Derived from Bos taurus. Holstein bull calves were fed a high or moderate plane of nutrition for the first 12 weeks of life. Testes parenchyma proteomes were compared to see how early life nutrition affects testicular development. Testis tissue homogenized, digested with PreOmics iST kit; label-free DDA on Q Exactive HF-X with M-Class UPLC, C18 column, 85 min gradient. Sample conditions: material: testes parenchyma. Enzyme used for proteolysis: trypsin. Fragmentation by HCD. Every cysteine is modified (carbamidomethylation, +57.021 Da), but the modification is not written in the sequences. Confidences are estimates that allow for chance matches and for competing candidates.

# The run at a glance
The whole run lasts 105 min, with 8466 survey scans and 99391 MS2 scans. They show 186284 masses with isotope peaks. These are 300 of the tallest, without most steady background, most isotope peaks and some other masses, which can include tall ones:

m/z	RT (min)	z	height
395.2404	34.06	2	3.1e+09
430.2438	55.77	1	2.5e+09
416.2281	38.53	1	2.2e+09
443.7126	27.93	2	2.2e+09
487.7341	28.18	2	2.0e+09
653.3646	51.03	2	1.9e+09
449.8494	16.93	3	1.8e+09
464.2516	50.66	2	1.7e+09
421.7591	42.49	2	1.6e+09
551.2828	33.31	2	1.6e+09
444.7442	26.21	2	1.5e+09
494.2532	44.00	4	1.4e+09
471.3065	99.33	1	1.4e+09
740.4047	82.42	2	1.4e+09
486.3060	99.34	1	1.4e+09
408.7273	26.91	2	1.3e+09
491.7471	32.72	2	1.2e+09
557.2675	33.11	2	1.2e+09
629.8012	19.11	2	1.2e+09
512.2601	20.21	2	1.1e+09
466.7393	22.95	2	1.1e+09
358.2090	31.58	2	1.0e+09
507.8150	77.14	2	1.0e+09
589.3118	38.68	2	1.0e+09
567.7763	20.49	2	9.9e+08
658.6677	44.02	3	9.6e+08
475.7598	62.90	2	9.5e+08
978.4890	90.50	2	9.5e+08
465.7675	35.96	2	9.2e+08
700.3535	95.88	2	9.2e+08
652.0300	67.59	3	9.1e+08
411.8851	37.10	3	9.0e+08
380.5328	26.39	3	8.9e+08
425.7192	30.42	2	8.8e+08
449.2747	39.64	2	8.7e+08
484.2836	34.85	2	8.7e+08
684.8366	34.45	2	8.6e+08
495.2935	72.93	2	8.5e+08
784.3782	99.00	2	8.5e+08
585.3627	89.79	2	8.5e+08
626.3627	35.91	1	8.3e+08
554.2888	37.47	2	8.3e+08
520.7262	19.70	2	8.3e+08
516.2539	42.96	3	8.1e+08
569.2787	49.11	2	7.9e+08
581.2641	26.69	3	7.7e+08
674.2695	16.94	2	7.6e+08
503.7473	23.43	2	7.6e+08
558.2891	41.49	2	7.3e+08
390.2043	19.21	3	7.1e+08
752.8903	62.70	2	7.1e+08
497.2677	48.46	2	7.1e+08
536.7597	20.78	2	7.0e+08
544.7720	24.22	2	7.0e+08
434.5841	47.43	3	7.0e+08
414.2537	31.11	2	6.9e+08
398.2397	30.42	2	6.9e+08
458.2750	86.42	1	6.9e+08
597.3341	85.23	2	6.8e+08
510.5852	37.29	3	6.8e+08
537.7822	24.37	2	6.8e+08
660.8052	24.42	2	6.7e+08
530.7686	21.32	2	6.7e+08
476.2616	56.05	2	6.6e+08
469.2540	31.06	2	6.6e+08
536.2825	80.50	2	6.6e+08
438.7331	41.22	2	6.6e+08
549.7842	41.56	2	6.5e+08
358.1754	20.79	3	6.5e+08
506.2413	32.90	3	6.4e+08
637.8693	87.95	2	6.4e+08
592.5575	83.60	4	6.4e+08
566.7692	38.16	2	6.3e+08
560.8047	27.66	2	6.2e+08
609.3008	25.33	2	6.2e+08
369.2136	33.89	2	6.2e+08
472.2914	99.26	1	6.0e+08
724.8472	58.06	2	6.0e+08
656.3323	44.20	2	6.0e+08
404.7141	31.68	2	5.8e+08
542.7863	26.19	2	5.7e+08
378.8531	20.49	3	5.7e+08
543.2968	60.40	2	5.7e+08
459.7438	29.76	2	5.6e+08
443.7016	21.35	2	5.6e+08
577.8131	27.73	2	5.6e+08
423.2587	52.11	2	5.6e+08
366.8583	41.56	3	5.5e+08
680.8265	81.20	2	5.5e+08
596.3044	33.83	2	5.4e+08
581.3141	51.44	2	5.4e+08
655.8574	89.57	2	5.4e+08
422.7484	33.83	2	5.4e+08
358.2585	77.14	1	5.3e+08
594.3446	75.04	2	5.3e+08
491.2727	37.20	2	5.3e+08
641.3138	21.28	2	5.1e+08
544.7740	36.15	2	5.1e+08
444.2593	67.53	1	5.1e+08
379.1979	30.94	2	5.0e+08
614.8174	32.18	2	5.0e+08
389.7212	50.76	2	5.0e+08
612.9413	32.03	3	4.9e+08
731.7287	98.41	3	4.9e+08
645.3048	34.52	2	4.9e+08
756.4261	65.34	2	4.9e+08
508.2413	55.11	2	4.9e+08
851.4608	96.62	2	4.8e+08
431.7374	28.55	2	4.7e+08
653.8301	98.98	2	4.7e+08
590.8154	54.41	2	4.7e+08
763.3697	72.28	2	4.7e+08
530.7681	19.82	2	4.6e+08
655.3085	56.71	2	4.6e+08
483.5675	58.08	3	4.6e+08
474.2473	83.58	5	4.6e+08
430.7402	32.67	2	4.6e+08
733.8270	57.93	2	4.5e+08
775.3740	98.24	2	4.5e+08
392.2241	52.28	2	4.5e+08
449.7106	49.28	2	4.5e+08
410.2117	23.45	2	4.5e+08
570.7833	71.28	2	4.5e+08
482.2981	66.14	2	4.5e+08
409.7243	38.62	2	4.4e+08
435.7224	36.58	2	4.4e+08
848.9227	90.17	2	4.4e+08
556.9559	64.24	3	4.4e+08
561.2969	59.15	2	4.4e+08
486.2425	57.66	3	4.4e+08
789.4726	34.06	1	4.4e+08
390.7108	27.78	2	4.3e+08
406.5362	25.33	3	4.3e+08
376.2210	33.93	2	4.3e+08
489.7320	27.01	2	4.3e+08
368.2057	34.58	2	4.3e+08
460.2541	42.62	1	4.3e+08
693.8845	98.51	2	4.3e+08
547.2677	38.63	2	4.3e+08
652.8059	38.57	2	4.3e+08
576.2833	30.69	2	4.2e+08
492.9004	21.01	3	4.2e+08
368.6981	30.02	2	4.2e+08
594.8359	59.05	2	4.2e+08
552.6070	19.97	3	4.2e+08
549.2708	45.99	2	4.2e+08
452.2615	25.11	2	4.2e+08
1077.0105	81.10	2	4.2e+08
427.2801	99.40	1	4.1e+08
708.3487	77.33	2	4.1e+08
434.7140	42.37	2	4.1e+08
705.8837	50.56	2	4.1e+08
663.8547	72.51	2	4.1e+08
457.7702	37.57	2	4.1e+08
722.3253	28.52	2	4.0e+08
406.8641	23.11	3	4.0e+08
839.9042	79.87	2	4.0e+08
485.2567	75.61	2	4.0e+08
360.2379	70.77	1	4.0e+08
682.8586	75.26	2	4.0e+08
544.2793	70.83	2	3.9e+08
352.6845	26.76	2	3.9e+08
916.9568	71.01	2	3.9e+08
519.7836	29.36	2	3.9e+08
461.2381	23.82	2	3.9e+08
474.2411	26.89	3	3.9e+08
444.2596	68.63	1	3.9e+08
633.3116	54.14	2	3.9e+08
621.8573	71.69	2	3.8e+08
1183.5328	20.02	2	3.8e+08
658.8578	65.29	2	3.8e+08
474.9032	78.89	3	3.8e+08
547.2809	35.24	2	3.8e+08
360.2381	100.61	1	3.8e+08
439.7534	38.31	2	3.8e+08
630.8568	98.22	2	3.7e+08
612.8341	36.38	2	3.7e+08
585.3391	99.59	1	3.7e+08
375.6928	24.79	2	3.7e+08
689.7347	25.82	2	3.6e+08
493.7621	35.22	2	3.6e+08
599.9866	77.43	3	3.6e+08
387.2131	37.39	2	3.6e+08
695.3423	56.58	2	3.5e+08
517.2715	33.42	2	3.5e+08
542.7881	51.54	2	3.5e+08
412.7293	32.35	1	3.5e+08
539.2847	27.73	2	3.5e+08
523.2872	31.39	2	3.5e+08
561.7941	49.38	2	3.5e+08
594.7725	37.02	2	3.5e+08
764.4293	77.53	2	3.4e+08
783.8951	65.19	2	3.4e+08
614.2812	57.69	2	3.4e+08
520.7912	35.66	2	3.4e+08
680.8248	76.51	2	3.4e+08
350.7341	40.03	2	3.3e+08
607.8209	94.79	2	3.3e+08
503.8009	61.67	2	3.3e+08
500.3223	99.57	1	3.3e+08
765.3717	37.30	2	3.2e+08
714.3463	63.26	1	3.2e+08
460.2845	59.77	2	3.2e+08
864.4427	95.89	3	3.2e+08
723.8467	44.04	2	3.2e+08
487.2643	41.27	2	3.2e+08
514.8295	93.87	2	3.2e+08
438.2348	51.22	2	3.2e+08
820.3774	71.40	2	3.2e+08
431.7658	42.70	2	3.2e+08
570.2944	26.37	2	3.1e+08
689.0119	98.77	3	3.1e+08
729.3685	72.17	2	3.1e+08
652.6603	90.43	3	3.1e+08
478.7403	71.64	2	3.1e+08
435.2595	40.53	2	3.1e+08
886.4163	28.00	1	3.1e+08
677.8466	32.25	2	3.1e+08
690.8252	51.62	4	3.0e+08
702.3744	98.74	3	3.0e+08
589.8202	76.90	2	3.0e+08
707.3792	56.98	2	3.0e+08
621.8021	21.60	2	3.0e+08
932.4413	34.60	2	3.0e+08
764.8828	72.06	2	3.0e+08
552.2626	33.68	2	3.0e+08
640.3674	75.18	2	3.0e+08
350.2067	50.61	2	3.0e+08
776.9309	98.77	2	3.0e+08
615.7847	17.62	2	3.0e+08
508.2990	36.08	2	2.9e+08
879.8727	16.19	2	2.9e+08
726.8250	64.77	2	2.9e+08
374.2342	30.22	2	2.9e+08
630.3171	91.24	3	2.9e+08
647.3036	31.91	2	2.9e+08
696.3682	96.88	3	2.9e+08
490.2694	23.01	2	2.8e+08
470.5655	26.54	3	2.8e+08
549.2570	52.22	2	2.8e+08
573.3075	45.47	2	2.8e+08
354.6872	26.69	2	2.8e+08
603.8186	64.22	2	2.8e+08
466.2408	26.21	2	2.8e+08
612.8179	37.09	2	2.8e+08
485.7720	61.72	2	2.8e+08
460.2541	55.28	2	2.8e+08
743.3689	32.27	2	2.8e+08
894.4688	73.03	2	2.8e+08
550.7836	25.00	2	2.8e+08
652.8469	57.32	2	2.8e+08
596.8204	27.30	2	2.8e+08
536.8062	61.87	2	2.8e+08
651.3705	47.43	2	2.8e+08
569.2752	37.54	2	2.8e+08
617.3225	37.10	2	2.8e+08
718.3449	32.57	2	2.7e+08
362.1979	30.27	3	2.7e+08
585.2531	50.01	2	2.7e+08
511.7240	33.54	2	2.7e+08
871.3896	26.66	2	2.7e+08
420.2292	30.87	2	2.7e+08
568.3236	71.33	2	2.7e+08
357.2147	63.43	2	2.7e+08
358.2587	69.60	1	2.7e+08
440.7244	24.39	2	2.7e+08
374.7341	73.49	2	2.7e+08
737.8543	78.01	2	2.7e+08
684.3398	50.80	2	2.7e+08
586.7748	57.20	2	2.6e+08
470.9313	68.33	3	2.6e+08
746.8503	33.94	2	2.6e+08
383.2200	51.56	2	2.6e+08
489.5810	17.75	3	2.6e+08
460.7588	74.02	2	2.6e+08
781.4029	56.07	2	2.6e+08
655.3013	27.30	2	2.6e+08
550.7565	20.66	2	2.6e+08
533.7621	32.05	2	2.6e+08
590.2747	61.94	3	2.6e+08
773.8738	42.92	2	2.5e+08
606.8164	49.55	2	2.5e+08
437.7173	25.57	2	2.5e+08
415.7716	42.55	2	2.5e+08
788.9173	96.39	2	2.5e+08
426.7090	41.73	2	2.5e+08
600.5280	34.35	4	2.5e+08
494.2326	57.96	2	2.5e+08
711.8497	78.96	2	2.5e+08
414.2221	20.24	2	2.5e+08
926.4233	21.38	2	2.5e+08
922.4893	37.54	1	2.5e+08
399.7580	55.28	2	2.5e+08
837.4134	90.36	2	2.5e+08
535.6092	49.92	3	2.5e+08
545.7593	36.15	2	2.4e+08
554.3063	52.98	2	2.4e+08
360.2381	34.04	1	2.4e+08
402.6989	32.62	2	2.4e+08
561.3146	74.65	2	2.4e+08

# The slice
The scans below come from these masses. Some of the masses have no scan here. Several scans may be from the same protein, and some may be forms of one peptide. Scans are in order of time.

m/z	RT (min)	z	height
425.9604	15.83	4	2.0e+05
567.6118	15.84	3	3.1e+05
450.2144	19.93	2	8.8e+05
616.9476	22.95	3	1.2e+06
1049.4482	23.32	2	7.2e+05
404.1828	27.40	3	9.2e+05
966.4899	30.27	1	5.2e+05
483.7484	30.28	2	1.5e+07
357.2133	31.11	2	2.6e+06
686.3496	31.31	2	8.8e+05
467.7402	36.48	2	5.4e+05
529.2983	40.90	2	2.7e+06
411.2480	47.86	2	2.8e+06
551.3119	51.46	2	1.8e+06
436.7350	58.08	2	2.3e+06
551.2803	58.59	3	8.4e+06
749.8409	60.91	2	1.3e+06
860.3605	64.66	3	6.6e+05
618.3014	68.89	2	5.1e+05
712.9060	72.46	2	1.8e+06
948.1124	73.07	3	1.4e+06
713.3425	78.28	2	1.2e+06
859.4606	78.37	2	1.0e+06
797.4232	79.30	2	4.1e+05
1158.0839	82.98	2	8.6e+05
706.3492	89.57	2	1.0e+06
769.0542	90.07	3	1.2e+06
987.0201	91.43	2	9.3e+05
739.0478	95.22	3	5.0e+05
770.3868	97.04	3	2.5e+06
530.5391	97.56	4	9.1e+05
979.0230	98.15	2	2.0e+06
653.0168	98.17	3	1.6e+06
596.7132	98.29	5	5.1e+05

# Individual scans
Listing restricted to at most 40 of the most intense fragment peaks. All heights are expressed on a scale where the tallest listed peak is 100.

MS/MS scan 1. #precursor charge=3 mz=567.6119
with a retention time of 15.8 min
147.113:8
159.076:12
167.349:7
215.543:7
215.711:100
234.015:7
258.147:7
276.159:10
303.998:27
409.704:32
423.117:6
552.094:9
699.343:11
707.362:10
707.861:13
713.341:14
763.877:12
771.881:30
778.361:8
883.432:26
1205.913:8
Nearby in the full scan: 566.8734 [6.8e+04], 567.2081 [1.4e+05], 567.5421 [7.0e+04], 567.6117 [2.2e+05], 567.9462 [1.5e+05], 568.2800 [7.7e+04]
Peak identities: 147.113 is y1 +K, 276.159 is y2 +E, 409.704 is y6++, 707.362 is y11++, 771.881 is y12++ +E, 159.076 is b2 +SA, 883.432 is b8, 713.341 is b12++, 258.147 is y2-H2O, 707.861 is y11++ isotope
Possible sequences:
1. SAEVRPQDERQEEK | good, 90%
From: A-kinase anchor protein 5 (AKAP5, P24275)

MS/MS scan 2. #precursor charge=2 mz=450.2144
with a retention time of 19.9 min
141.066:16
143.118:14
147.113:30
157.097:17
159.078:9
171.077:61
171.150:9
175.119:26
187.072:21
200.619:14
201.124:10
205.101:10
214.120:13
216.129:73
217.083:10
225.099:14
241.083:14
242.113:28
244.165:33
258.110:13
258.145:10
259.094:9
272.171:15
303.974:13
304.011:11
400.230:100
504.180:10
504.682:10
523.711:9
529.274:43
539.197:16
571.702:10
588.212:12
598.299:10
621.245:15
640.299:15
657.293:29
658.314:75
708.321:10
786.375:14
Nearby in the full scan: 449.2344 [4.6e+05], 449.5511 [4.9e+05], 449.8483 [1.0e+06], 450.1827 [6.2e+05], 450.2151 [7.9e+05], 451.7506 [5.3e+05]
Peak identities: 175.119 is y1 +R, 400.230 is y4 +PAG, 200.619 is y4++, 529.274 is y5 +E, 658.314 is y6 +E, 786.375 is y8 +GA, 171.077 is b2 +(ac)-AG, 242.113 is b3 +A, 640.299 is y6-H2O, 214.120 is a3, 241.083 is internal-EE-H2O, 258.110 is internal-GAE, 259.094 is internal-EE
Possible sequences:
1. (ac)-AGAEEPAGR | firm, 99%
From: Putative E3 ubiquitin-protein ligase UBR7 (UBR7, A3KMX6)

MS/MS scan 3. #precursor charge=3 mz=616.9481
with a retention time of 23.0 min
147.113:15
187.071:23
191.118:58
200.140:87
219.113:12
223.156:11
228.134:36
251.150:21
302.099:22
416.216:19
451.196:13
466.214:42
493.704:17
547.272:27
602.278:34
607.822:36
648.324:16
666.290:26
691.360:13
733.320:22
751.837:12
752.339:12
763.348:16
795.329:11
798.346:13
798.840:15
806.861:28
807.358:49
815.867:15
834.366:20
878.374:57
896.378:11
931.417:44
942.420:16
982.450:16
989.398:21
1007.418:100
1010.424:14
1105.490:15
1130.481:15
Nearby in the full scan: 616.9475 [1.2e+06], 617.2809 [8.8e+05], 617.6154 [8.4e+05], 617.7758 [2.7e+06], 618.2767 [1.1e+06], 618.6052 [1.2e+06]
Peak identities: 147.113 is y1 +K, 451.196 is y4 +SGC, 666.290 is y6 +SQ, 795.329 is y7 +E, 896.378 is y8 +T, 1010.424 is y9 +N, 751.837 is y13++, 815.867 is y14++ +Q, 219.113 is b2 +AF, 878.374 is y8-H2O, 1105.490 is y10-H2O, 806.861 is y14-H2O++, 807.358 is y14-NH3++, 763.348 is b14-NH3++, 191.118 is a2, 752.339 is y13++ isotope
Possible sequences:
1. AFQNQHLNTESQSGCK | firm, 99%
From: Putative E3 ubiquitin-protein ligase UBR7 (UBR7, A3KMX6)
Likely also present: ADDPTMGEGPDK/2 at m/z 616.76, with 187.071 is b2, 302.099 is b3, 416.216 is y4, 602.278 is y6, 733.320 is y7, 834.366 is y8, 931.417 is y9

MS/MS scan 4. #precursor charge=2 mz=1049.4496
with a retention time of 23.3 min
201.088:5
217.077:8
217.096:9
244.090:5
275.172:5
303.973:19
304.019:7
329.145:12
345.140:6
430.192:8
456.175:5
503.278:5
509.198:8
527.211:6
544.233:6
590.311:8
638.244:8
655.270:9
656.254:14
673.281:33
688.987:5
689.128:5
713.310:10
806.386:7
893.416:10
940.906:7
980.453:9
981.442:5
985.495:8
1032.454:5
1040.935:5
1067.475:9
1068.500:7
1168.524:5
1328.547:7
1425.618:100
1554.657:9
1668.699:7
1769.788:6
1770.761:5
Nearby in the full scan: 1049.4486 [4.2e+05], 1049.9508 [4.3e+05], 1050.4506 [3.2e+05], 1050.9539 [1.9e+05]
Peak identities: 275.172 is y2 +QK, 503.278 is y4 +DL, 590.311 is y5 +S, 806.386 is y7 +SE, 893.416 is y8 +S, 980.453 is y9 +S, 1067.475 is y10 +S, 1168.524 is y11 +T, 1328.547 is y12 +C, 1425.618 is y13 +P, 713.310 is y13++, 1554.657 is y14 +E, 1668.699 is y15 +N, 201.088 is b2 +AE, 329.145 is b3 +Q, 430.192 is b4 +T, 544.233 is b5 +N, 673.281 is b6 +E, 940.906 is y17-NH3++, 527.211 is b5-NH3, 655.270 is b6-H2O, 656.254 is b6-NH3, 1040.935 is p-NH3++, 244.090 is internal-NE, 345.140 is internal-TNE
Possible sequences:
1. AEQTNEPCTSSSSESDLQK | firm, 99%
From: Putative E3 ubiquitin-protein ligase UBR7 (UBR7, A3KMX6)

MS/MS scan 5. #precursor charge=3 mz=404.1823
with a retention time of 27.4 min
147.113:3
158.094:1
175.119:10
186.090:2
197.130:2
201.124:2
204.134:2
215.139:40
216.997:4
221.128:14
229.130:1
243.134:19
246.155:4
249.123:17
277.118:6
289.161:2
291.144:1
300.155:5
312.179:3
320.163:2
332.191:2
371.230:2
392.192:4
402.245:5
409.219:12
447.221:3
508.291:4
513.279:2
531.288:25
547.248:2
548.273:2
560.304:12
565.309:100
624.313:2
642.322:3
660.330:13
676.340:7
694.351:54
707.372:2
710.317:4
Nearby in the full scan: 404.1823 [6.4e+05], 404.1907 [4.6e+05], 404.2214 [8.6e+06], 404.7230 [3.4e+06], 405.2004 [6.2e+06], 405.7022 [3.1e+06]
Peak identities: 175.119 is y1 +R, 158.094 is y1-NH3
Possible sequences:
1. LYSCLDHM(ox)R | tentative, 40%
2. YDSQVAEENR | speculative, 5%
More than one peptide fits the precursor and some of the fragments.
From: HBS1-like protein (HBS1L, Q2KHZ2), if the peptide is right
Likely also present: IEGVYAR/2 at m/z 404.22, with 243.134 is b2, 246.155 is y2, 300.155 is b3, 409.219 is y3, 508.291 is y4, 565.309 is y5, 694.351 is y6

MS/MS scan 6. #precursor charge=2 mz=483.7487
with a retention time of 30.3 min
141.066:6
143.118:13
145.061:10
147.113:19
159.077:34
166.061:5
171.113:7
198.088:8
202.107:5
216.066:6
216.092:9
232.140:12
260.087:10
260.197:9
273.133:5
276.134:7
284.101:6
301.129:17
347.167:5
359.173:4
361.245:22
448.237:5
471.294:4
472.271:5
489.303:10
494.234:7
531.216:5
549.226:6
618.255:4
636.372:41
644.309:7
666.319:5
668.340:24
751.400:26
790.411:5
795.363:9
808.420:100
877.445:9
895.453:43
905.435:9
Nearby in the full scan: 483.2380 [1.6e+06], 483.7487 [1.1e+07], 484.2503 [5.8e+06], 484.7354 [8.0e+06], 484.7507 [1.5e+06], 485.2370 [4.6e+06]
Peak identities: 147.113 is y1 +K, 260.197 is y2 +I, 361.245 is y3 +T, 489.303 is y4 +Q, 636.372 is y5 +F, 751.400 is y6 +D, 808.420 is y7 +G, 895.453 is y8 +S, 159.077 is b2 +AS, 471.294 is y4-H2O, 790.411 is y7-H2O, 877.445 is y8-H2O, 141.066 is b2-H2O, 198.088 is b3-H2O, 145.061 is internal-SG, 260.087 is internal-SGD, 276.134 is internal-FQ
Possible sequences:
1. ASGDFQTIK | firm, 99%
From: Integrin alpha-V (ITGAV, P80746)

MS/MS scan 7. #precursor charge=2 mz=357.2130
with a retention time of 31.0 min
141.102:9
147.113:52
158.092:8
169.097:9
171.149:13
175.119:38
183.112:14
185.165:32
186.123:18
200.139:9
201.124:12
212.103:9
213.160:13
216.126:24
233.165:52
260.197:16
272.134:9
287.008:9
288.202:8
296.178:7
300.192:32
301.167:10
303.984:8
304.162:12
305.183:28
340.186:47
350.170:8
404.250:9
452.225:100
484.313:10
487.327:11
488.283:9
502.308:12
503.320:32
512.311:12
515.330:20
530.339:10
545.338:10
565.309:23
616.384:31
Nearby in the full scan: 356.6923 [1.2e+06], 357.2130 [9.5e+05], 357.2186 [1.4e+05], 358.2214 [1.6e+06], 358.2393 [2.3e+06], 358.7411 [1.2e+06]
Peak identities: no assignments
Possible sequences: not identified

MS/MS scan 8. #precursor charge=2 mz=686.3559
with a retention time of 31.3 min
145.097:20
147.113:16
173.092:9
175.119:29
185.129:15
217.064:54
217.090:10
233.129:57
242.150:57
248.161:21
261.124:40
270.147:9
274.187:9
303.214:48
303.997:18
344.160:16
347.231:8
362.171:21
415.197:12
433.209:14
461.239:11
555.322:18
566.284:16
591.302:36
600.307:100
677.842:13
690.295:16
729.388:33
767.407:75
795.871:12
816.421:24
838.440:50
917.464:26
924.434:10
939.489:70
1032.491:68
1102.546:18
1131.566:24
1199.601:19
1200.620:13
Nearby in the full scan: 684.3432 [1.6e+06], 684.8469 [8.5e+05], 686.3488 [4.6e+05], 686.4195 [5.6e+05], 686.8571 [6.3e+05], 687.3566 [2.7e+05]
Peak identities: 147.113 is y1 +K, 347.231 is y3 +SL, 555.322 is y5 +HA, 767.407 is y7 +PD, 838.440 is y8 +A, 939.489 is y9 +T, 1102.546 is y10 +Y, 1199.601 is y11 +P, 600.307 is y11++, 173.092 is b2 +TA, 270.147 is b3 +P, 433.209 is b4 +Y, 461.239 is y9-H2O++, 591.302 is y11-H2O++, 415.197 is b4-H2O, 145.097 is a2, 242.150 is a3, 677.842 is p-NH3++, 233.129 is internal-PY-CO, 261.124 is internal-PY, 344.160 is internal-PYT-H2O, 362.171 is internal-PYT
Possible sequences:
1. TAPYTAPDHASLK | good, 90%
From: Pitrilysin metalloproteinase 1 (PITRM1, F1MFA3)

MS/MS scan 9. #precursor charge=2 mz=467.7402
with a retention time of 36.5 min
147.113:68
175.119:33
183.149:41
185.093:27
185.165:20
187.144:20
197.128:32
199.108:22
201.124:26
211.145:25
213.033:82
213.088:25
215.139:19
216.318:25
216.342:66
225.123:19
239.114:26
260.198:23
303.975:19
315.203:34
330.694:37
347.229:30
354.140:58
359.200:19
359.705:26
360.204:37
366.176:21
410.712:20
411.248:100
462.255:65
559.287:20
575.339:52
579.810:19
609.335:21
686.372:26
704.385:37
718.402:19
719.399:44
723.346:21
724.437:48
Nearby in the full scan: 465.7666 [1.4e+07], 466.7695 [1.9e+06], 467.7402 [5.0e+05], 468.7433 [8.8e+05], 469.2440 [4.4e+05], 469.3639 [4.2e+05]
Peak identities: 147.113 is y1 +K, 260.198 is y2 +L, 347.229 is y3 +S, 462.255 is y4 +D, 575.339 is y5 +L, 704.385 is y6 +E, 686.372 is y6-H2O, 213.088 is b2-H2O
Possible sequences:
1. ETELDSLK | good, 95%
From: Tax1-binding protein 1 homolog (TAX1BP1, Q2KJE0)

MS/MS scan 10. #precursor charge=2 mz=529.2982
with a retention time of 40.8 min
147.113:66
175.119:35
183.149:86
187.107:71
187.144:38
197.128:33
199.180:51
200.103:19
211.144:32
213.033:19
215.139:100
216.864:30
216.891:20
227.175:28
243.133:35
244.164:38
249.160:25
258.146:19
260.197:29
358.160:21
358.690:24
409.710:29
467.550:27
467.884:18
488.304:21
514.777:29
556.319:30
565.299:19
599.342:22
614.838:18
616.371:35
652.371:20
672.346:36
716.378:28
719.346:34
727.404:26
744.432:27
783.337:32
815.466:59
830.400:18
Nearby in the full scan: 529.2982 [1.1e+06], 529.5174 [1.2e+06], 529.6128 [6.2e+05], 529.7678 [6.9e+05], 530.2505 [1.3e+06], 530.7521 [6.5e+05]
Peak identities: 147.113 is y1 +K, 260.197 is y2 +L, 488.304 is y4 +VE, 616.371 is y5 +Q, 744.432 is y6 +Q, 815.466 is y7 +A, 243.133 is b2 +EL, 599.342 is y5-NH3, 727.404 is y6-NH3, 215.139 is a2
Possible sequences:
1. ELAQQVELK | firm, 99%
From: Pitrilysin metalloproteinase 1 (PITRM1, F1MFA3)

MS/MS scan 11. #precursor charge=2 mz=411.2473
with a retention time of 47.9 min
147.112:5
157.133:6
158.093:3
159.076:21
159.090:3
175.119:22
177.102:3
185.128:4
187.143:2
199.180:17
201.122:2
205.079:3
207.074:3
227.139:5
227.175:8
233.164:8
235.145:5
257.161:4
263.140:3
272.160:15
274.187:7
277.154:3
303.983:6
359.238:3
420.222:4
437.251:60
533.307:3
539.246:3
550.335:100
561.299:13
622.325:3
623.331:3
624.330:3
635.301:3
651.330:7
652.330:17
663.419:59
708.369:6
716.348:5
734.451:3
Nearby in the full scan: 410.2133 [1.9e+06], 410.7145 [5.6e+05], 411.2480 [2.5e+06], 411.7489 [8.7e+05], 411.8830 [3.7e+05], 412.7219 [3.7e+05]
Peak identities: 175.119 is y1 +R, 274.187 is y2 +V, 437.251 is y3 +Y, 550.335 is y4 +L, 663.419 is y5 +I, 734.451 is y6 +A, 159.076 is b2 +SA, 272.160 is b3 +I, 158.093 is y1-NH3, 257.161 is y2-NH3, 420.222 is y3-NH3, 533.307 is y4-NH3, 157.133 is internal-AI-CO, 185.128 is internal-AI, 199.180 is internal-IL-CO, 227.175 is internal-IL, 235.145 is internal-YV-CO, 263.140 is internal-YV, 277.154 is internal-LY
Possible sequences:
1. SAILYVR | firm, 99%
From: Integrin alpha-V (ITGAV, P80746)

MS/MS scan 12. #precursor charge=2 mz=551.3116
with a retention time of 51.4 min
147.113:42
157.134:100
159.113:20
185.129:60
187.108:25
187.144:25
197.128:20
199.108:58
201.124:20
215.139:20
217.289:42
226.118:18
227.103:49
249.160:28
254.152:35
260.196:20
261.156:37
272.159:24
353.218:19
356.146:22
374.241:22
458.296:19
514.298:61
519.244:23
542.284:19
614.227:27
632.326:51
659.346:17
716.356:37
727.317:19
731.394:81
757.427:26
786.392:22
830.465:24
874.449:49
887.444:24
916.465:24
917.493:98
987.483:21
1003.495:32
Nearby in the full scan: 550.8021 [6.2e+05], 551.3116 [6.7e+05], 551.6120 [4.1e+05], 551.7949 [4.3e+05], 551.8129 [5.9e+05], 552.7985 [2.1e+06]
Peak identities: 147.113 is y1 +K, 519.244 is y4 +EQD, 632.326 is y5 +L, 731.394 is y6 +V, 830.465 is y7 +V, 917.493 is y8 +S, 185.129 is b2 +AL, 272.159 is b3 +S, 254.152 is b3-H2O, 353.218 is b4-H2O, 157.134 is a2, 159.113 is internal-SV-CO, 187.108 is internal-SV, 201.124 is internal-LS
Possible sequences:
1. ALSVVLEQDK | firm, 99%
From: HBS1-like protein (HBS1L, Q2KHZ2)

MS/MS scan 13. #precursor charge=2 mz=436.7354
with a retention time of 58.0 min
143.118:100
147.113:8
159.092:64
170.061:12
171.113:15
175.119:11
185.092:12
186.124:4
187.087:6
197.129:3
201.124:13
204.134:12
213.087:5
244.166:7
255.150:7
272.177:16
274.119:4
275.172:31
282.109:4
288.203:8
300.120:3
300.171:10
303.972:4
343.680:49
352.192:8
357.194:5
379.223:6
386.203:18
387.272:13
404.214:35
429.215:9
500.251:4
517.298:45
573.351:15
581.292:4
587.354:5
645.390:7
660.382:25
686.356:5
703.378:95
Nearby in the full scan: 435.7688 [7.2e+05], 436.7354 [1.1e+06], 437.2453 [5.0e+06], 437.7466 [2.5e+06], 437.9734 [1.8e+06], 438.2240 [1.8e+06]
Peak identities: 175.119 is y1 +R, 288.203 is y2 +I, 387.272 is y3 +V, 573.351 is y4 +W, 660.382 is y5 +S, 379.223 is y6++ +P, 213.087 is b2 +DP, 300.120 is b3 +S, 282.109 is b3-H2O, 185.092 is a2, 159.092 is imm(W)
Possible sequences:
1. DPSWVIR | firm, 99%
From: Pitrilysin metalloproteinase 1 (PITRM1, F1MFA3)

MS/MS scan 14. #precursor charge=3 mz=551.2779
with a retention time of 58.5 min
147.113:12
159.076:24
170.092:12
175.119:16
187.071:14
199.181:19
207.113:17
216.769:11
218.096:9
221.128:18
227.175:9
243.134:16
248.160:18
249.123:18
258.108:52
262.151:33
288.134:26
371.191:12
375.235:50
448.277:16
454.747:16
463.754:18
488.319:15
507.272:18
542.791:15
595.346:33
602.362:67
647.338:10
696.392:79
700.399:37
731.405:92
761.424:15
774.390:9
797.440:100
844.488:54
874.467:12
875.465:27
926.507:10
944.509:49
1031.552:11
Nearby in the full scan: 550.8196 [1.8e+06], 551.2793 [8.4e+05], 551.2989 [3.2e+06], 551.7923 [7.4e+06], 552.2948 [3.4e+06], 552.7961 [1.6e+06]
Peak identities: 175.119 is y1 +R, 262.151 is y2 +S, 375.235 is y3 +I, 761.424 is y6 +KEE, 454.747 is y7++ +F
Possible sequences:
1. ENM(ox)ITHFKEEISR picked at isotope +2 | speculative, 30%
From: Tax1-binding protein 1 homolog (TAX1BP1, Q2KJE0), if the peptide is right

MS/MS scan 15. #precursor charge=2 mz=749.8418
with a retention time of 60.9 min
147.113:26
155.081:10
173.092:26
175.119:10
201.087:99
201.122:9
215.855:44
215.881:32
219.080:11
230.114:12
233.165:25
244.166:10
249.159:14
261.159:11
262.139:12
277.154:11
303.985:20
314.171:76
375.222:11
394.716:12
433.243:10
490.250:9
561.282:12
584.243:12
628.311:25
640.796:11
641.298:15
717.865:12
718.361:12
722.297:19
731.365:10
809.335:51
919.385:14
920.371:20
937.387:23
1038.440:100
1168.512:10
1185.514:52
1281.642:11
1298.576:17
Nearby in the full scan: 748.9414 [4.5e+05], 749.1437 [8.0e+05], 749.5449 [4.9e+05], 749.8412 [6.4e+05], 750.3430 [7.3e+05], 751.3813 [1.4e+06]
Peak identities: no assignments
Possible sequences: no reliable match

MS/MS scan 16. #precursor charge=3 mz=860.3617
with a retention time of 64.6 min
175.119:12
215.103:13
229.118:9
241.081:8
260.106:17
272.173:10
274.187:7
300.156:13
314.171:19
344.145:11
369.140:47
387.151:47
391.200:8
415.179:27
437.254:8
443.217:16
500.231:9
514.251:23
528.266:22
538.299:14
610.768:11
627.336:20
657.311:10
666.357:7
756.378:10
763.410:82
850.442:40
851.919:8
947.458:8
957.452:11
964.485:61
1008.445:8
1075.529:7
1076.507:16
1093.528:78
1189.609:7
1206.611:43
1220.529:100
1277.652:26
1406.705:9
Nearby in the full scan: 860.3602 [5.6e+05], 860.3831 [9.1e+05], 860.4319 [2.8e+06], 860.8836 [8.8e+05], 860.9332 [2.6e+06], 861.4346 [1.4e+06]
Peak identities: 391.200 is y3 +PM(ox)K, 528.266 is y4 +H, 260.106 is b2 +VC
Possible sequences:
1. VCYYYDGDIGNYYYGQGHPM(ox)K | speculative, 35%
2. VCYYYDGDIGNYYYGQGHP(ox)MK | speculative, 5%
Too few site-determining ions to place the modification firmly.
From: Histone deacetylase 2 (HDAC2, F1MFZ7), if the peptide is right

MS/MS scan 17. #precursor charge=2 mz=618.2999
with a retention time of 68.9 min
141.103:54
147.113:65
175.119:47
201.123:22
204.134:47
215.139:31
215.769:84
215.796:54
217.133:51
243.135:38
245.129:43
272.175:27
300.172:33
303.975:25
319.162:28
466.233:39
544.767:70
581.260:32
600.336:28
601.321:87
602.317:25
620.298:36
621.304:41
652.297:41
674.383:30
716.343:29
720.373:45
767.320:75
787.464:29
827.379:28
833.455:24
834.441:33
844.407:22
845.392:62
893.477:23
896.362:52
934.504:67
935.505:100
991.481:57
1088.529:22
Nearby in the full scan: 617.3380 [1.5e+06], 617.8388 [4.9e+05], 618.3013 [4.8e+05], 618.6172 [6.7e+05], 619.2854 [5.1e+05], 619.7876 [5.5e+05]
Peak identities: 147.113 is y1 +K, 601.321 is y5, 716.343 is y6 +D, 844.407 is y7 +Q, 991.481 is y8 +F, 1088.529 is y9 +P, 544.767 is y9++, 245.129 is b2 +FP, 827.379 is y7-NH3, 217.133 is a2
Possible sequences:
1. FPFQDPDLEK | firm, 99%
From: Exocyst complex component (EXOC6, F1N005)

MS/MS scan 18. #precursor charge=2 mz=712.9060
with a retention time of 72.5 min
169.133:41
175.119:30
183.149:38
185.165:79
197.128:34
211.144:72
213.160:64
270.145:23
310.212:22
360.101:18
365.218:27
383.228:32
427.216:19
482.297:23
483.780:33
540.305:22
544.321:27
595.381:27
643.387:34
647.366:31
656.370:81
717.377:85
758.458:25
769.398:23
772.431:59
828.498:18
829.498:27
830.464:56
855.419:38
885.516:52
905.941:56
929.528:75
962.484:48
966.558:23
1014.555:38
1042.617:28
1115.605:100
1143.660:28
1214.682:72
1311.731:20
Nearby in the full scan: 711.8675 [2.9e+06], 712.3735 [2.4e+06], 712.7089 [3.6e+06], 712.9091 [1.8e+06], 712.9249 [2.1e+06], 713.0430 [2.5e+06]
Peak identities: 175.119 is y1 +R, 544.321 is y5, 643.387 is y6 +V, 772.431 is y7 +E, 885.516 is y8 +L, 1014.555 is y9 +E, 1115.605 is y10 +T, 1214.682 is y11 +V, 1311.731 is y12 +P, 656.370 is y12++, 211.144 is b2 +IP, 310.212 is b3 +V, 540.305 is b5 +TE, 647.366 is y12-H2O++, 183.149 is a2, 169.133 is internal-PV-CO, 197.128 is internal-PV, 427.216 is internal-PVTE
Possible sequences:
1. IPVTELEVVQAAR | firm, 99%
From: Pitrilysin metalloproteinase 1 (PITRM1, F1MFA3)
Likely also present: IPATIVLPEGTSVK/2 at m/z 712.92, with 383.228 is b4, 595.381 is b6, 717.377 is y7, 830.464 is y8, 929.528 is y9, 1042.617 is y10, 1143.660 is y11

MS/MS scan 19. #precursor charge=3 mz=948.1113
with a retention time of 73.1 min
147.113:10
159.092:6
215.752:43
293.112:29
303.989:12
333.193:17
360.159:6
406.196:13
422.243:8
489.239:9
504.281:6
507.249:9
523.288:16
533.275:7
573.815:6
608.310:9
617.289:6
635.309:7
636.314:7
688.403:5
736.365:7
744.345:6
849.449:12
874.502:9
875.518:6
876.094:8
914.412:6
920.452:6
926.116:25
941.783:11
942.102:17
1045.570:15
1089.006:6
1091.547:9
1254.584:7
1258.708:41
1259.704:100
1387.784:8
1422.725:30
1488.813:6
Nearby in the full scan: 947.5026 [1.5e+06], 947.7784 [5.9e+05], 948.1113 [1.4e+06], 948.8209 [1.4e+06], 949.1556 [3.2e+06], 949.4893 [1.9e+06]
Peak identities: 147.113 is y1 +K, 333.193 is y2 +W, 533.275 is y4 +AE, 1091.547 is y10, 1254.584 is b24++, 1089.006 is b21-H2O++, 926.116 is p-CH4SO+++, 941.783 is p-NH3+++, 159.092 is imm(W)
Possible sequences:
1. VDTVNHM(ox)ADELINSGHSDAATIAEWK picked at isotope +2 | tentative, 50%
2. VDTVNHM(ox)ADELIN(deam)SGHSDAATIAEWK picked at isotope +1 | speculative, 5%
The 1 Da shift has two readings: isotope or deamidation.
From: Spectrin beta chain (SPTBN1, A0A3Q1MXU7), if the peptide is right

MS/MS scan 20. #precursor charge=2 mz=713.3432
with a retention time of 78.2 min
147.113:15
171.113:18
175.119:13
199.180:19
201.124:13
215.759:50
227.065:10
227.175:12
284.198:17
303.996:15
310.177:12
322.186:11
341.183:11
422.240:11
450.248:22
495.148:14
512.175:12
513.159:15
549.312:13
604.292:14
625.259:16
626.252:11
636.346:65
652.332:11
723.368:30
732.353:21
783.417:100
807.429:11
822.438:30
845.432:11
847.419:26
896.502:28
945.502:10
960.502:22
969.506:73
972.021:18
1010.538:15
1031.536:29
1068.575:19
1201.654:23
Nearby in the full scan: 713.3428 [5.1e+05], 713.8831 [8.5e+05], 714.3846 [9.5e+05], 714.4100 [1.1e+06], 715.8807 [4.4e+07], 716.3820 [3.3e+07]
Peak identities: 175.119 is y1 +R, 322.186 is y2 +F, 450.248 is y3 +Q, 549.312 is y4 +V, 636.346 is y5 +S, 783.417 is y6 +F, 896.502 is y7 +L, 1010.538 is y8 +N, 227.065 is b2-H2O, 512.175 is b5-H2O, 513.159 is b5-NH3, 625.259 is b6-H2O, 626.252 is b6-NH3
Possible sequences:
1. EDGNNLFSVQFR | firm, 99%
From: Pitrilysin metalloproteinase 1 (PITRM1, F1MFA3)
Likely also present: LGSTVFVANLDYK/2 at m/z 713.88, with 147.113 is y1, 171.113 is b2, 310.177 is y2, 652.332 is y5, 723.368 is y6, 822.438 is y7, 969.506 is y8, 1068.575 is y9

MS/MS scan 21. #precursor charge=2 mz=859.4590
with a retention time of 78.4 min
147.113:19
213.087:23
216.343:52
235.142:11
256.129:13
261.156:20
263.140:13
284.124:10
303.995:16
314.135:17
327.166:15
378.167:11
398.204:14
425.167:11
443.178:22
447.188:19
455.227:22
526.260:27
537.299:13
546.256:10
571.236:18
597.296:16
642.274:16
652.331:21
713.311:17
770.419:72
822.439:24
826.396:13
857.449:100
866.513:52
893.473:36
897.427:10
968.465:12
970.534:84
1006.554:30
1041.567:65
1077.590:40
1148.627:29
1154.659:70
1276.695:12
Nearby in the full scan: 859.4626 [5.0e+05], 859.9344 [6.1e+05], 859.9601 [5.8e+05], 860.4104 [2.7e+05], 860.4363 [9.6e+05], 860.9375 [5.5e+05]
Peak identities: 770.419 is y7, 857.449 is y8 +S, 970.534 is y9 +L, 1041.567 is y10 +A, 1154.659 is y11 +L, 263.140 is b2 +VY, 378.167 is b3 +D, 447.188 is b4-H2O, 546.256 is b5-H2O, 235.142 is a2, 314.135 is internal-SPE
Possible sequences:
1. VYDSVLALSPEVQAAR | good, 90%
From: Claudin-5 (CLDN5, Q2HJ22)

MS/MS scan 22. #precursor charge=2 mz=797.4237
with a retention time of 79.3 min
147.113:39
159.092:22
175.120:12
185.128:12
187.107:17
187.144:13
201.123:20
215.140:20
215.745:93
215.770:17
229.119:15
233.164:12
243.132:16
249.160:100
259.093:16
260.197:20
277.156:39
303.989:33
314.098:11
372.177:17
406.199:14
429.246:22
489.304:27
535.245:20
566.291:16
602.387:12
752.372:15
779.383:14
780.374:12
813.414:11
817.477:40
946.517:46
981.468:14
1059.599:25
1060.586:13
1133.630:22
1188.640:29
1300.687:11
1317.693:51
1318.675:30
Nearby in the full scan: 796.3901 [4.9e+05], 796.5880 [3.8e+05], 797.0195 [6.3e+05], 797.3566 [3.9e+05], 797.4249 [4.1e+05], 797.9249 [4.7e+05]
Peak identities: 147.113 is y1 +K, 260.197 is y2 +L, 489.304 is y4 +TQ, 602.387 is y5 +I, 817.477 is y7 +SQ, 946.517 is y8 +E, 1059.599 is y9 +L, 1188.640 is y10 +E, 1317.693 is y11 +E, 277.156 is b2 +YI, 406.199 is b3 +E, 535.245 is b4 +E, 249.160 is a2, 187.144 is internal-IT-CO, 215.140 is internal-IT, 243.132 is internal-IE, 259.093 is internal-EE, 372.177 is internal-IEE
Possible sequences:
1. YIEELESQITQLK | firm, 99%
From: ORC ubiquitin ligase 1 (OBI1, A7Z060)

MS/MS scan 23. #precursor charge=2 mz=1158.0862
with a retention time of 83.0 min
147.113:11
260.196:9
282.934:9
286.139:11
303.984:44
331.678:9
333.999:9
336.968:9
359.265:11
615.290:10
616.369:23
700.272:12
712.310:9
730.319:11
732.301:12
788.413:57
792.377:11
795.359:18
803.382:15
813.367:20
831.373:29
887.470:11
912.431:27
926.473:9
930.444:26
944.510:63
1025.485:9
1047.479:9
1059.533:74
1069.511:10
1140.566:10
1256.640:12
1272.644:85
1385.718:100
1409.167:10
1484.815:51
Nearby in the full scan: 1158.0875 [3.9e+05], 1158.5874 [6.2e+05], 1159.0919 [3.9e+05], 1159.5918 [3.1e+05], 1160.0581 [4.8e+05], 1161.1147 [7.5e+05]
Peak identities: 147.113 is y1 +K, 260.196 is y2 +I, 359.265 is y3 +V, 616.369 is y5 +QE, 788.413 is y7 +GD, 887.470 is y8 +V, 944.510 is y9 +G, 1059.533 is y10 +D, 1272.644 is y12 +NV, 1385.718 is y13 +L, 1484.815 is y14 +V, 831.373 is b8, 930.444 is b9 +V, 1256.640 is b12 +LNV, 700.272 is b7-H2O, 813.367 is b8-H2O, 912.431 is b9-H2O, 803.382 is a8, 286.139 is internal-DGL
Possible sequences:
1. VTTEDDGLVLNVDGVGDQEVIK | firm, 99%
From: Putative E3 ubiquitin-protein ligase UBR7 (UBR7, A3KMX6)

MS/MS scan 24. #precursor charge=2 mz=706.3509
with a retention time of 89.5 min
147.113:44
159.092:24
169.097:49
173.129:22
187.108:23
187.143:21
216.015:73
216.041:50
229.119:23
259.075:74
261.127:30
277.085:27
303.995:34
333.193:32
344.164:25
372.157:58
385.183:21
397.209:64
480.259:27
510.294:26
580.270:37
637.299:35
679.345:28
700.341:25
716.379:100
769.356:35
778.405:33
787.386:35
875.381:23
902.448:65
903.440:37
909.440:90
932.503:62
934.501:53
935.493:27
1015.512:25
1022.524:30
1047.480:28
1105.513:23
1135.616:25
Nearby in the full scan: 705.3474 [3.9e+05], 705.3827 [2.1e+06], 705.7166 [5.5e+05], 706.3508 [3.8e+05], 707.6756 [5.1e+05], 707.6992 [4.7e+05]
Peak identities: 147.113 is y1 +K, 333.193 is y2 +W, 480.259 is y3 +F, 909.440 is y7, 1022.524 is y8 +I, 1135.616 is y9 +L, 277.085 is b2 +EM(ox), 259.075 is b2-H2O, 372.157 is b3-H2O, 1015.512 is b9-CH4SO, 159.092 is imm(W)
Possible sequences:
1. EM(ox)LINSDIFWK | firm, 99%
From: 2-hydroxyacyl-CoA lyase 2 (ILVBL, A6QQT9)

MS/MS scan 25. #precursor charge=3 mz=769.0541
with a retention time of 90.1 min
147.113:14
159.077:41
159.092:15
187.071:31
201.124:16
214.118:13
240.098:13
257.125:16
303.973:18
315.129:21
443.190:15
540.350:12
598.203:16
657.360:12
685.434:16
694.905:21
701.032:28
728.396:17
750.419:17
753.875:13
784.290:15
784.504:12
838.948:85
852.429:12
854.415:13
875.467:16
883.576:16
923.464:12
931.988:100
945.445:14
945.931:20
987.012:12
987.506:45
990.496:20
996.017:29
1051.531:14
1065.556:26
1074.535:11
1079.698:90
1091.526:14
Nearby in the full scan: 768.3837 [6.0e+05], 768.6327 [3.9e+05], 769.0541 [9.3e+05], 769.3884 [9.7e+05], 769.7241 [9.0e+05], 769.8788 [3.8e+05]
Peak identities: 685.434 is y6, 784.504 is y7 +V, 883.576 is y8 +V, 1079.698 is y10 +PV, 540.350 is y10++, 694.905 is y13++ +DGH, 838.948 is y15++ +CQ, 931.988 is y16++ +W, 996.017 is y17++ +Q, 187.071 is b2 +DA, 315.129 is b3 +Q, 443.190 is b4 +Q, 750.419 is y14-NH3++, 987.012 is y17-H2O++, 987.506 is y17-NH3++, 1051.531 is y18-NH3++, 159.077 is a2, 214.118 is internal-VN, 257.125 is internal-QQ, 159.092 is imm(W)
Possible sequences:
1. DAQQWCQDGHPVVVNILIGR | good, 90%
From: 2-hydroxyacyl-CoA lyase 2 (ILVBL, A6QQT9)
Likely also present: GTSVDGHSLASSNTDFAFSLYK/3 at m/z 768.70, with 147.113 is y1, 657.360 is y5, 728.396 is y6, 875.467 is y7, 990.496 is y8

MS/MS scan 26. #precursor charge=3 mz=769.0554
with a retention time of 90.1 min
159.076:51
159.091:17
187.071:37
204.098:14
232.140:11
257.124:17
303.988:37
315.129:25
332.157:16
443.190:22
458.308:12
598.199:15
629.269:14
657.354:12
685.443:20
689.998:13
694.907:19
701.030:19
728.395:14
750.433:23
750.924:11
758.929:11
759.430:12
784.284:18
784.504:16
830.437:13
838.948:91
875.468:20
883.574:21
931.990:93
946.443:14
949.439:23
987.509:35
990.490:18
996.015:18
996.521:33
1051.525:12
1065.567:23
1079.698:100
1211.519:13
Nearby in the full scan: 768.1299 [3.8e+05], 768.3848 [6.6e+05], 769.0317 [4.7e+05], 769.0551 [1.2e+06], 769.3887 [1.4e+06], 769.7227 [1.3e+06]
Same precursor as scan 25 and at about the same time. Shared peaks include that scan's y6, y7, y8, y10, y13++, y15++, y16++ and y17++.
Peak identities: 232.140 is y2 +GR, 458.308 is y4 +LI, 685.443 is y6 +NI, 784.504 is y7 +V, 883.574 is y8 +V, 1079.698 is y10 +PV, 694.907 is y13++ +DGH, 758.929 is y14++ +Q, 838.948 is y15++ +C, 931.990 is y16++ +W, 996.015 is y17++ +Q, 187.071 is b2 +DA, 315.129 is b3 +Q, 443.190 is b4 +Q, 629.269 is b5 +W, 830.437 is y15-NH3++, 987.509 is y17-NH3++, 1051.525 is y18-NH3++, 159.076 is a2, 257.124 is internal-QQ, 159.091 is imm(W), 759.430 is y14++ isotope, 996.521 is y17++ isotope
Possible sequences:
1. DAQQWCQDGHPVVVNILIGR | firm, 99%
From: 2-hydroxyacyl-CoA lyase 2 (ILVBL, A6QQT9)

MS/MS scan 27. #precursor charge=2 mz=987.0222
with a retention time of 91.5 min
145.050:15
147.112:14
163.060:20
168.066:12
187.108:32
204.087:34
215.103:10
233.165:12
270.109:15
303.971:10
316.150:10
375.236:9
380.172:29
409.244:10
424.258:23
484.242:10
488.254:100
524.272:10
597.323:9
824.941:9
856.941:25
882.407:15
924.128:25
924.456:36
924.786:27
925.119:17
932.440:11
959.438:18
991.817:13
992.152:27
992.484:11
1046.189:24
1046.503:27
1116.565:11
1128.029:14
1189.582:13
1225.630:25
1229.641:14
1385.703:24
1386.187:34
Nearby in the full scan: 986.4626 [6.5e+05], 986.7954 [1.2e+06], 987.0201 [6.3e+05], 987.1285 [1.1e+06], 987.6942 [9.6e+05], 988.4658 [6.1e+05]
Peak identities: 147.112 is y1 +K, 488.254 is y4 +PPM(ox), 1116.565 is y10, 1229.641 is y11 +L, 856.941 is y16++, 424.258 is y4-CH4SO, 824.941 is y16-CH4SO++, 233.165 is a2, 270.109 is internal-PGD, 484.242 is internal-PGDTI, 597.323 is internal-PGDTIL
Possible sequences:
1. IFPGDTILETGEVIPPM(ox)K | good, 90%
From: NADH dehydrogenase [ubiquinone] 1 beta subcomplex subunit 6 (NDUFB6, Q02367)

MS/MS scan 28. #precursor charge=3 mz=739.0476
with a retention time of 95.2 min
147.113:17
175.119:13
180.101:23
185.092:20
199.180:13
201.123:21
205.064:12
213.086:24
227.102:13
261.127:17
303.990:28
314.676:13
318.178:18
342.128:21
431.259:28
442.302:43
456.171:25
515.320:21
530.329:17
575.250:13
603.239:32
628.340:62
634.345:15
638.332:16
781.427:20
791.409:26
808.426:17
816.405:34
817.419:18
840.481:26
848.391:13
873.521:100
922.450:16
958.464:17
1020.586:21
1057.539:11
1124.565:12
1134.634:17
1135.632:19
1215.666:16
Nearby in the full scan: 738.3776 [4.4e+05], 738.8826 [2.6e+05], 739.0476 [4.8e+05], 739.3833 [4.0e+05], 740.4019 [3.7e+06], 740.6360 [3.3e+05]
Peak identities: no assignments
Possible sequences: no peptide assigned

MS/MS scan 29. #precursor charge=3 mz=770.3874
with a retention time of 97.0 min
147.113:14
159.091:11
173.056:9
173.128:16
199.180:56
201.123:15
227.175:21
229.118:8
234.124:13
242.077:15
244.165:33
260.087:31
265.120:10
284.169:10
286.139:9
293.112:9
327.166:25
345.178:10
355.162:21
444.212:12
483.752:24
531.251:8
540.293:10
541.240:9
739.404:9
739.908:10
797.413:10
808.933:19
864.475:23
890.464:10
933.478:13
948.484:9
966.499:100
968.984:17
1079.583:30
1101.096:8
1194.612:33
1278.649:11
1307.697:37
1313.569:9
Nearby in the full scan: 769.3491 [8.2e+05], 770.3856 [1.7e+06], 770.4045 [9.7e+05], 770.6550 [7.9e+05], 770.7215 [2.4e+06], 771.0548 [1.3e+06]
Peak identities: 147.113 is y1 +K, 284.169 is y2 +H, 966.499 is y8, 483.752 is y8++, 1079.583 is y9 +L, 540.293 is y9++, 1194.612 is y10 +D, 1307.697 is y11 +L, 739.404 is y13++ +GI, 933.478 is y16++ +SWD, 968.984 is y17++ +A, 173.056 is b2 +GD, 260.087 is b3 +S, 444.212 is b5 +LA, 948.484 is y8-H2O, 242.077 is b3-H2O, 355.162 is b4-H2O, 173.128 is internal-SL-CO, 199.180 is internal-IL-CO, 201.123 is internal-SL, 227.175 is internal-IL, 229.118 is internal-LD, 286.139 is internal-DGI, 159.091 is imm(W), 739.908 is y13++ isotope
Possible sequences:
1. GDSLASWDGILDLPEQNTIHK | firm, 99%
From: TBC1 domain family member 23 (TBC1D23, A0AAA9SG84)

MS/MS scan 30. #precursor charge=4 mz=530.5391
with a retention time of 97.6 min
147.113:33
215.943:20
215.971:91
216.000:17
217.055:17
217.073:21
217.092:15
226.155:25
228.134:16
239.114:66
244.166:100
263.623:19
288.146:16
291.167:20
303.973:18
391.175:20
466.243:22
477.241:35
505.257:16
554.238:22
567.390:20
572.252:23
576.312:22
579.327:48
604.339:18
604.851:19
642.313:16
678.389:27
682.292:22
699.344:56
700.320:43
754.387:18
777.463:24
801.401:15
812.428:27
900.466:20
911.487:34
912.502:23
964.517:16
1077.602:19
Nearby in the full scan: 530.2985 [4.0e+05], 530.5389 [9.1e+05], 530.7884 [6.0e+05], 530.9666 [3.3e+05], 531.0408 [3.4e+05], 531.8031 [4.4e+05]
Peak identities: 147.113 is y1 +K, 244.166 is y2 +P, 567.390 is y5 +PLI, 604.339 is y10++, 572.252 is b5, 226.155 is y2-H2O, 391.175 is b4-H2O, 554.238 is b5-H2O, 682.292 is b6-H2O
Possible sequences:
1. EAHAYQVLENIHFPLIPK | good, 90%
From: Kelch-like protein 36 (KLHL36, Q3B7M1)

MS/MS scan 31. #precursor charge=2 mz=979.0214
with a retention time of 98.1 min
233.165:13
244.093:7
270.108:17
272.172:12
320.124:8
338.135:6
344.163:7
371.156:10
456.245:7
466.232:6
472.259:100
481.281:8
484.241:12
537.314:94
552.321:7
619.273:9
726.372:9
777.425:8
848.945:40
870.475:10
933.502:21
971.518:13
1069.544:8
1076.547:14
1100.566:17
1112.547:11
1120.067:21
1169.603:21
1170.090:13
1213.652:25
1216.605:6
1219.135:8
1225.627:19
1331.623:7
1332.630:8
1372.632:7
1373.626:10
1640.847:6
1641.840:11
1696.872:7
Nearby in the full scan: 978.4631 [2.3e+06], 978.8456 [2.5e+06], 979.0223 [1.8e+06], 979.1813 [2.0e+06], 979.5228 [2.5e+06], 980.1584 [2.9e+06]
Against scan 27, this peptide measures about 16.00 Da lighter. Moved by the same mass, divided by the ion's charge: that scan's y4 to 472.259, y10 to 1100.566, y11 to 1213.652, y16++ to 848.945.
Peak identities: 472.259 is y4, 870.475 is y8, 971.518 is y9 +T, 1100.566 is y10 +E, 1213.652 is y11 +L, 1696.872 is y16, 848.945 is y16++, 233.165 is a2, 270.108 is internal-PGD, 371.156 is internal-PGDT, 484.241 is internal-PGDTI
Possible sequences:
1. IFPGDTILETGEVIPPMK | good, 90%
From: NADH dehydrogenase [ubiquinone] 1 beta subcomplex subunit 6 (NDUFB6, Q02367)

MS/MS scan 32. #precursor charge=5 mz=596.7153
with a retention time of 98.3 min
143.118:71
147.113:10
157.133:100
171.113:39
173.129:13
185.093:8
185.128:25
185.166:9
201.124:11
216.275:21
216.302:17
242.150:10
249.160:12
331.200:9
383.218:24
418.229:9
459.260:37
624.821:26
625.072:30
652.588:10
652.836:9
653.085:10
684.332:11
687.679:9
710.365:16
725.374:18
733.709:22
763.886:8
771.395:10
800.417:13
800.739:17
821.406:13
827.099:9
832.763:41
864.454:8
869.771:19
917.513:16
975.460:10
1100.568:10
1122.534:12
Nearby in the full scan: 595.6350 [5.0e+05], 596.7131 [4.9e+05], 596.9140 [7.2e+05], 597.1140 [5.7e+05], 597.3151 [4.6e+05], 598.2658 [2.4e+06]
Peak identities: 147.113 is y1 +K, 331.200 is y3 +PS, 418.229 is y4 +S, 684.332 is y6 +HE, 975.460 is y8 +YQ, 1122.534 is y9 +F, 733.709 is y18+++, 771.395 is y19+++ +L, 800.417 is y20+++ +S, 832.763 is y21+++ +P, 185.128 is b2 +AI, 242.150 is b3 +G, 864.454 is b16-NH3++, 157.133 is a2
Possible sequences:
1. AIGIEPSLATYHHIIQLFYQHESPSK | good, 90%
From: Small ribosomal subunit protein mS39 (PTCD3, Q2KI62)

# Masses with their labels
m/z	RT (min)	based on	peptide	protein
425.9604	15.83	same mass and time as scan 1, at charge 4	SAEVRPQDERQEEK	AKAP5
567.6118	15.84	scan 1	SAEVRPQDERQEEK	AKAP5
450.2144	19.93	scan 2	(ac)-AGAEEPAGR	UBR7
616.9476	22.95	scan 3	AFQNQHLNTESQSGCK	UBR7
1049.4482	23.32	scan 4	AEQTNEPCTSSSSESDLQK	UBR7
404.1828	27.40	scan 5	LYSCLDHM(ox)R (only a guess)	HBS1L, if the peptide is right
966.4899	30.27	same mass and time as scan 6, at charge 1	ASGDFQTIK	ITGAV
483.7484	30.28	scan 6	ASGDFQTIK	ITGAV
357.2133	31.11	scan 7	unknown	-
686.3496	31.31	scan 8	TAPYTAPDHASLK	PITRM1
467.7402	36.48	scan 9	ETELDSLK	TAX1BP1
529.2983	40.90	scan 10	ELAQQVELK	PITRM1
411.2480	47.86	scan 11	SAILYVR	ITGAV
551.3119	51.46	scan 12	ALSVVLEQDK	HBS1L
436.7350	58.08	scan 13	DPSWVIR	PITRM1
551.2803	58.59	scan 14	ENM(ox)ITHFKEEISR picked at isotope +2 (only a guess)	TAX1BP1, if the peptide is right
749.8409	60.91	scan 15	unknown	-
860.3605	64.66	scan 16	VCYYYDGDIGNYYYGQGHPM(ox)K (only a guess)	HDAC2, if the peptide is right
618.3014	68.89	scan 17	FPFQDPDLEK	EXOC6
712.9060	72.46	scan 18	IPVTELEVVQAAR	PITRM1
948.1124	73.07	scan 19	VDTVNHM(ox)ADELINSGHSDAATIAEWK picked at isotope +2 (uncertain)	SPTBN1, if the peptide is right
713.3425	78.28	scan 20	EDGNNLFSVQFR	PITRM1
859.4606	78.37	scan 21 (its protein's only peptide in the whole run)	VYDSVLALSPEVQAAR	CLDN5 (rests on one peptide)
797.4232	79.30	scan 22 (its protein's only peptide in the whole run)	YIEELESQITQLK	OBI1 (rests on one peptide)
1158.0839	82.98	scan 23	VTTEDDGLVLNVDGVGDQEVIK	UBR7
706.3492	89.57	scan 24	EM(ox)LINSDIFWK	ILVBL
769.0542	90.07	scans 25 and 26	DAQQWCQDGHPVVVNILIGR	ILVBL
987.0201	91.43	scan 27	IFPGDTILETGEVIPPM(ox)K	NDUFB6
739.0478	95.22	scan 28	unknown	-
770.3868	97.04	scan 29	GDSLASWDGILDLPEQNTIHK	TBC1D23
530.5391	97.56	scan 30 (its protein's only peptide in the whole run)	EAHAYQVLENIHFPLIPK	KLHL36 (rests on one peptide)
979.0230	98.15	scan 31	IFPGDTILETGEVIPPMK	NDUFB6
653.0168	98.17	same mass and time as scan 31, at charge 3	IFPGDTILETGEVIPPMK	NDUFB6
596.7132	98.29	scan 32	AIGIEPSLATYHHIIQLFYQHESPSK	PTCD3

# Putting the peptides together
- Scans 2, 3, 4 and 23: 4 peptides of Putative E3 ubiquitin-protein ligase UBR7 (UBR7, A3KMX6). These scans cover residues 2-10, 204-225 and 253-287 of its 425 residues.
- Scans 6 and 11: 2 peptides of Integrin alpha-V (ITGAV, P80746). These scans cover residues 352-360 and 924-930 of its 1048 residues.
- Scans 8, 10, 13, 18 and 20: 5 peptides of Pitrilysin metalloproteinase 1 (PITRM1, F1MFA3). These scans cover residues 80-91, 567-579, 632-640, 864-876 and 1023-1029 of its 1031 residues.
- Scans 24, 25 and 26: 2 peptides of 2-hydroxyacyl-CoA lyase 2 (ILVBL, A6QQT9). These scans cover residues 379-389 and 603-622 of its 632 residues.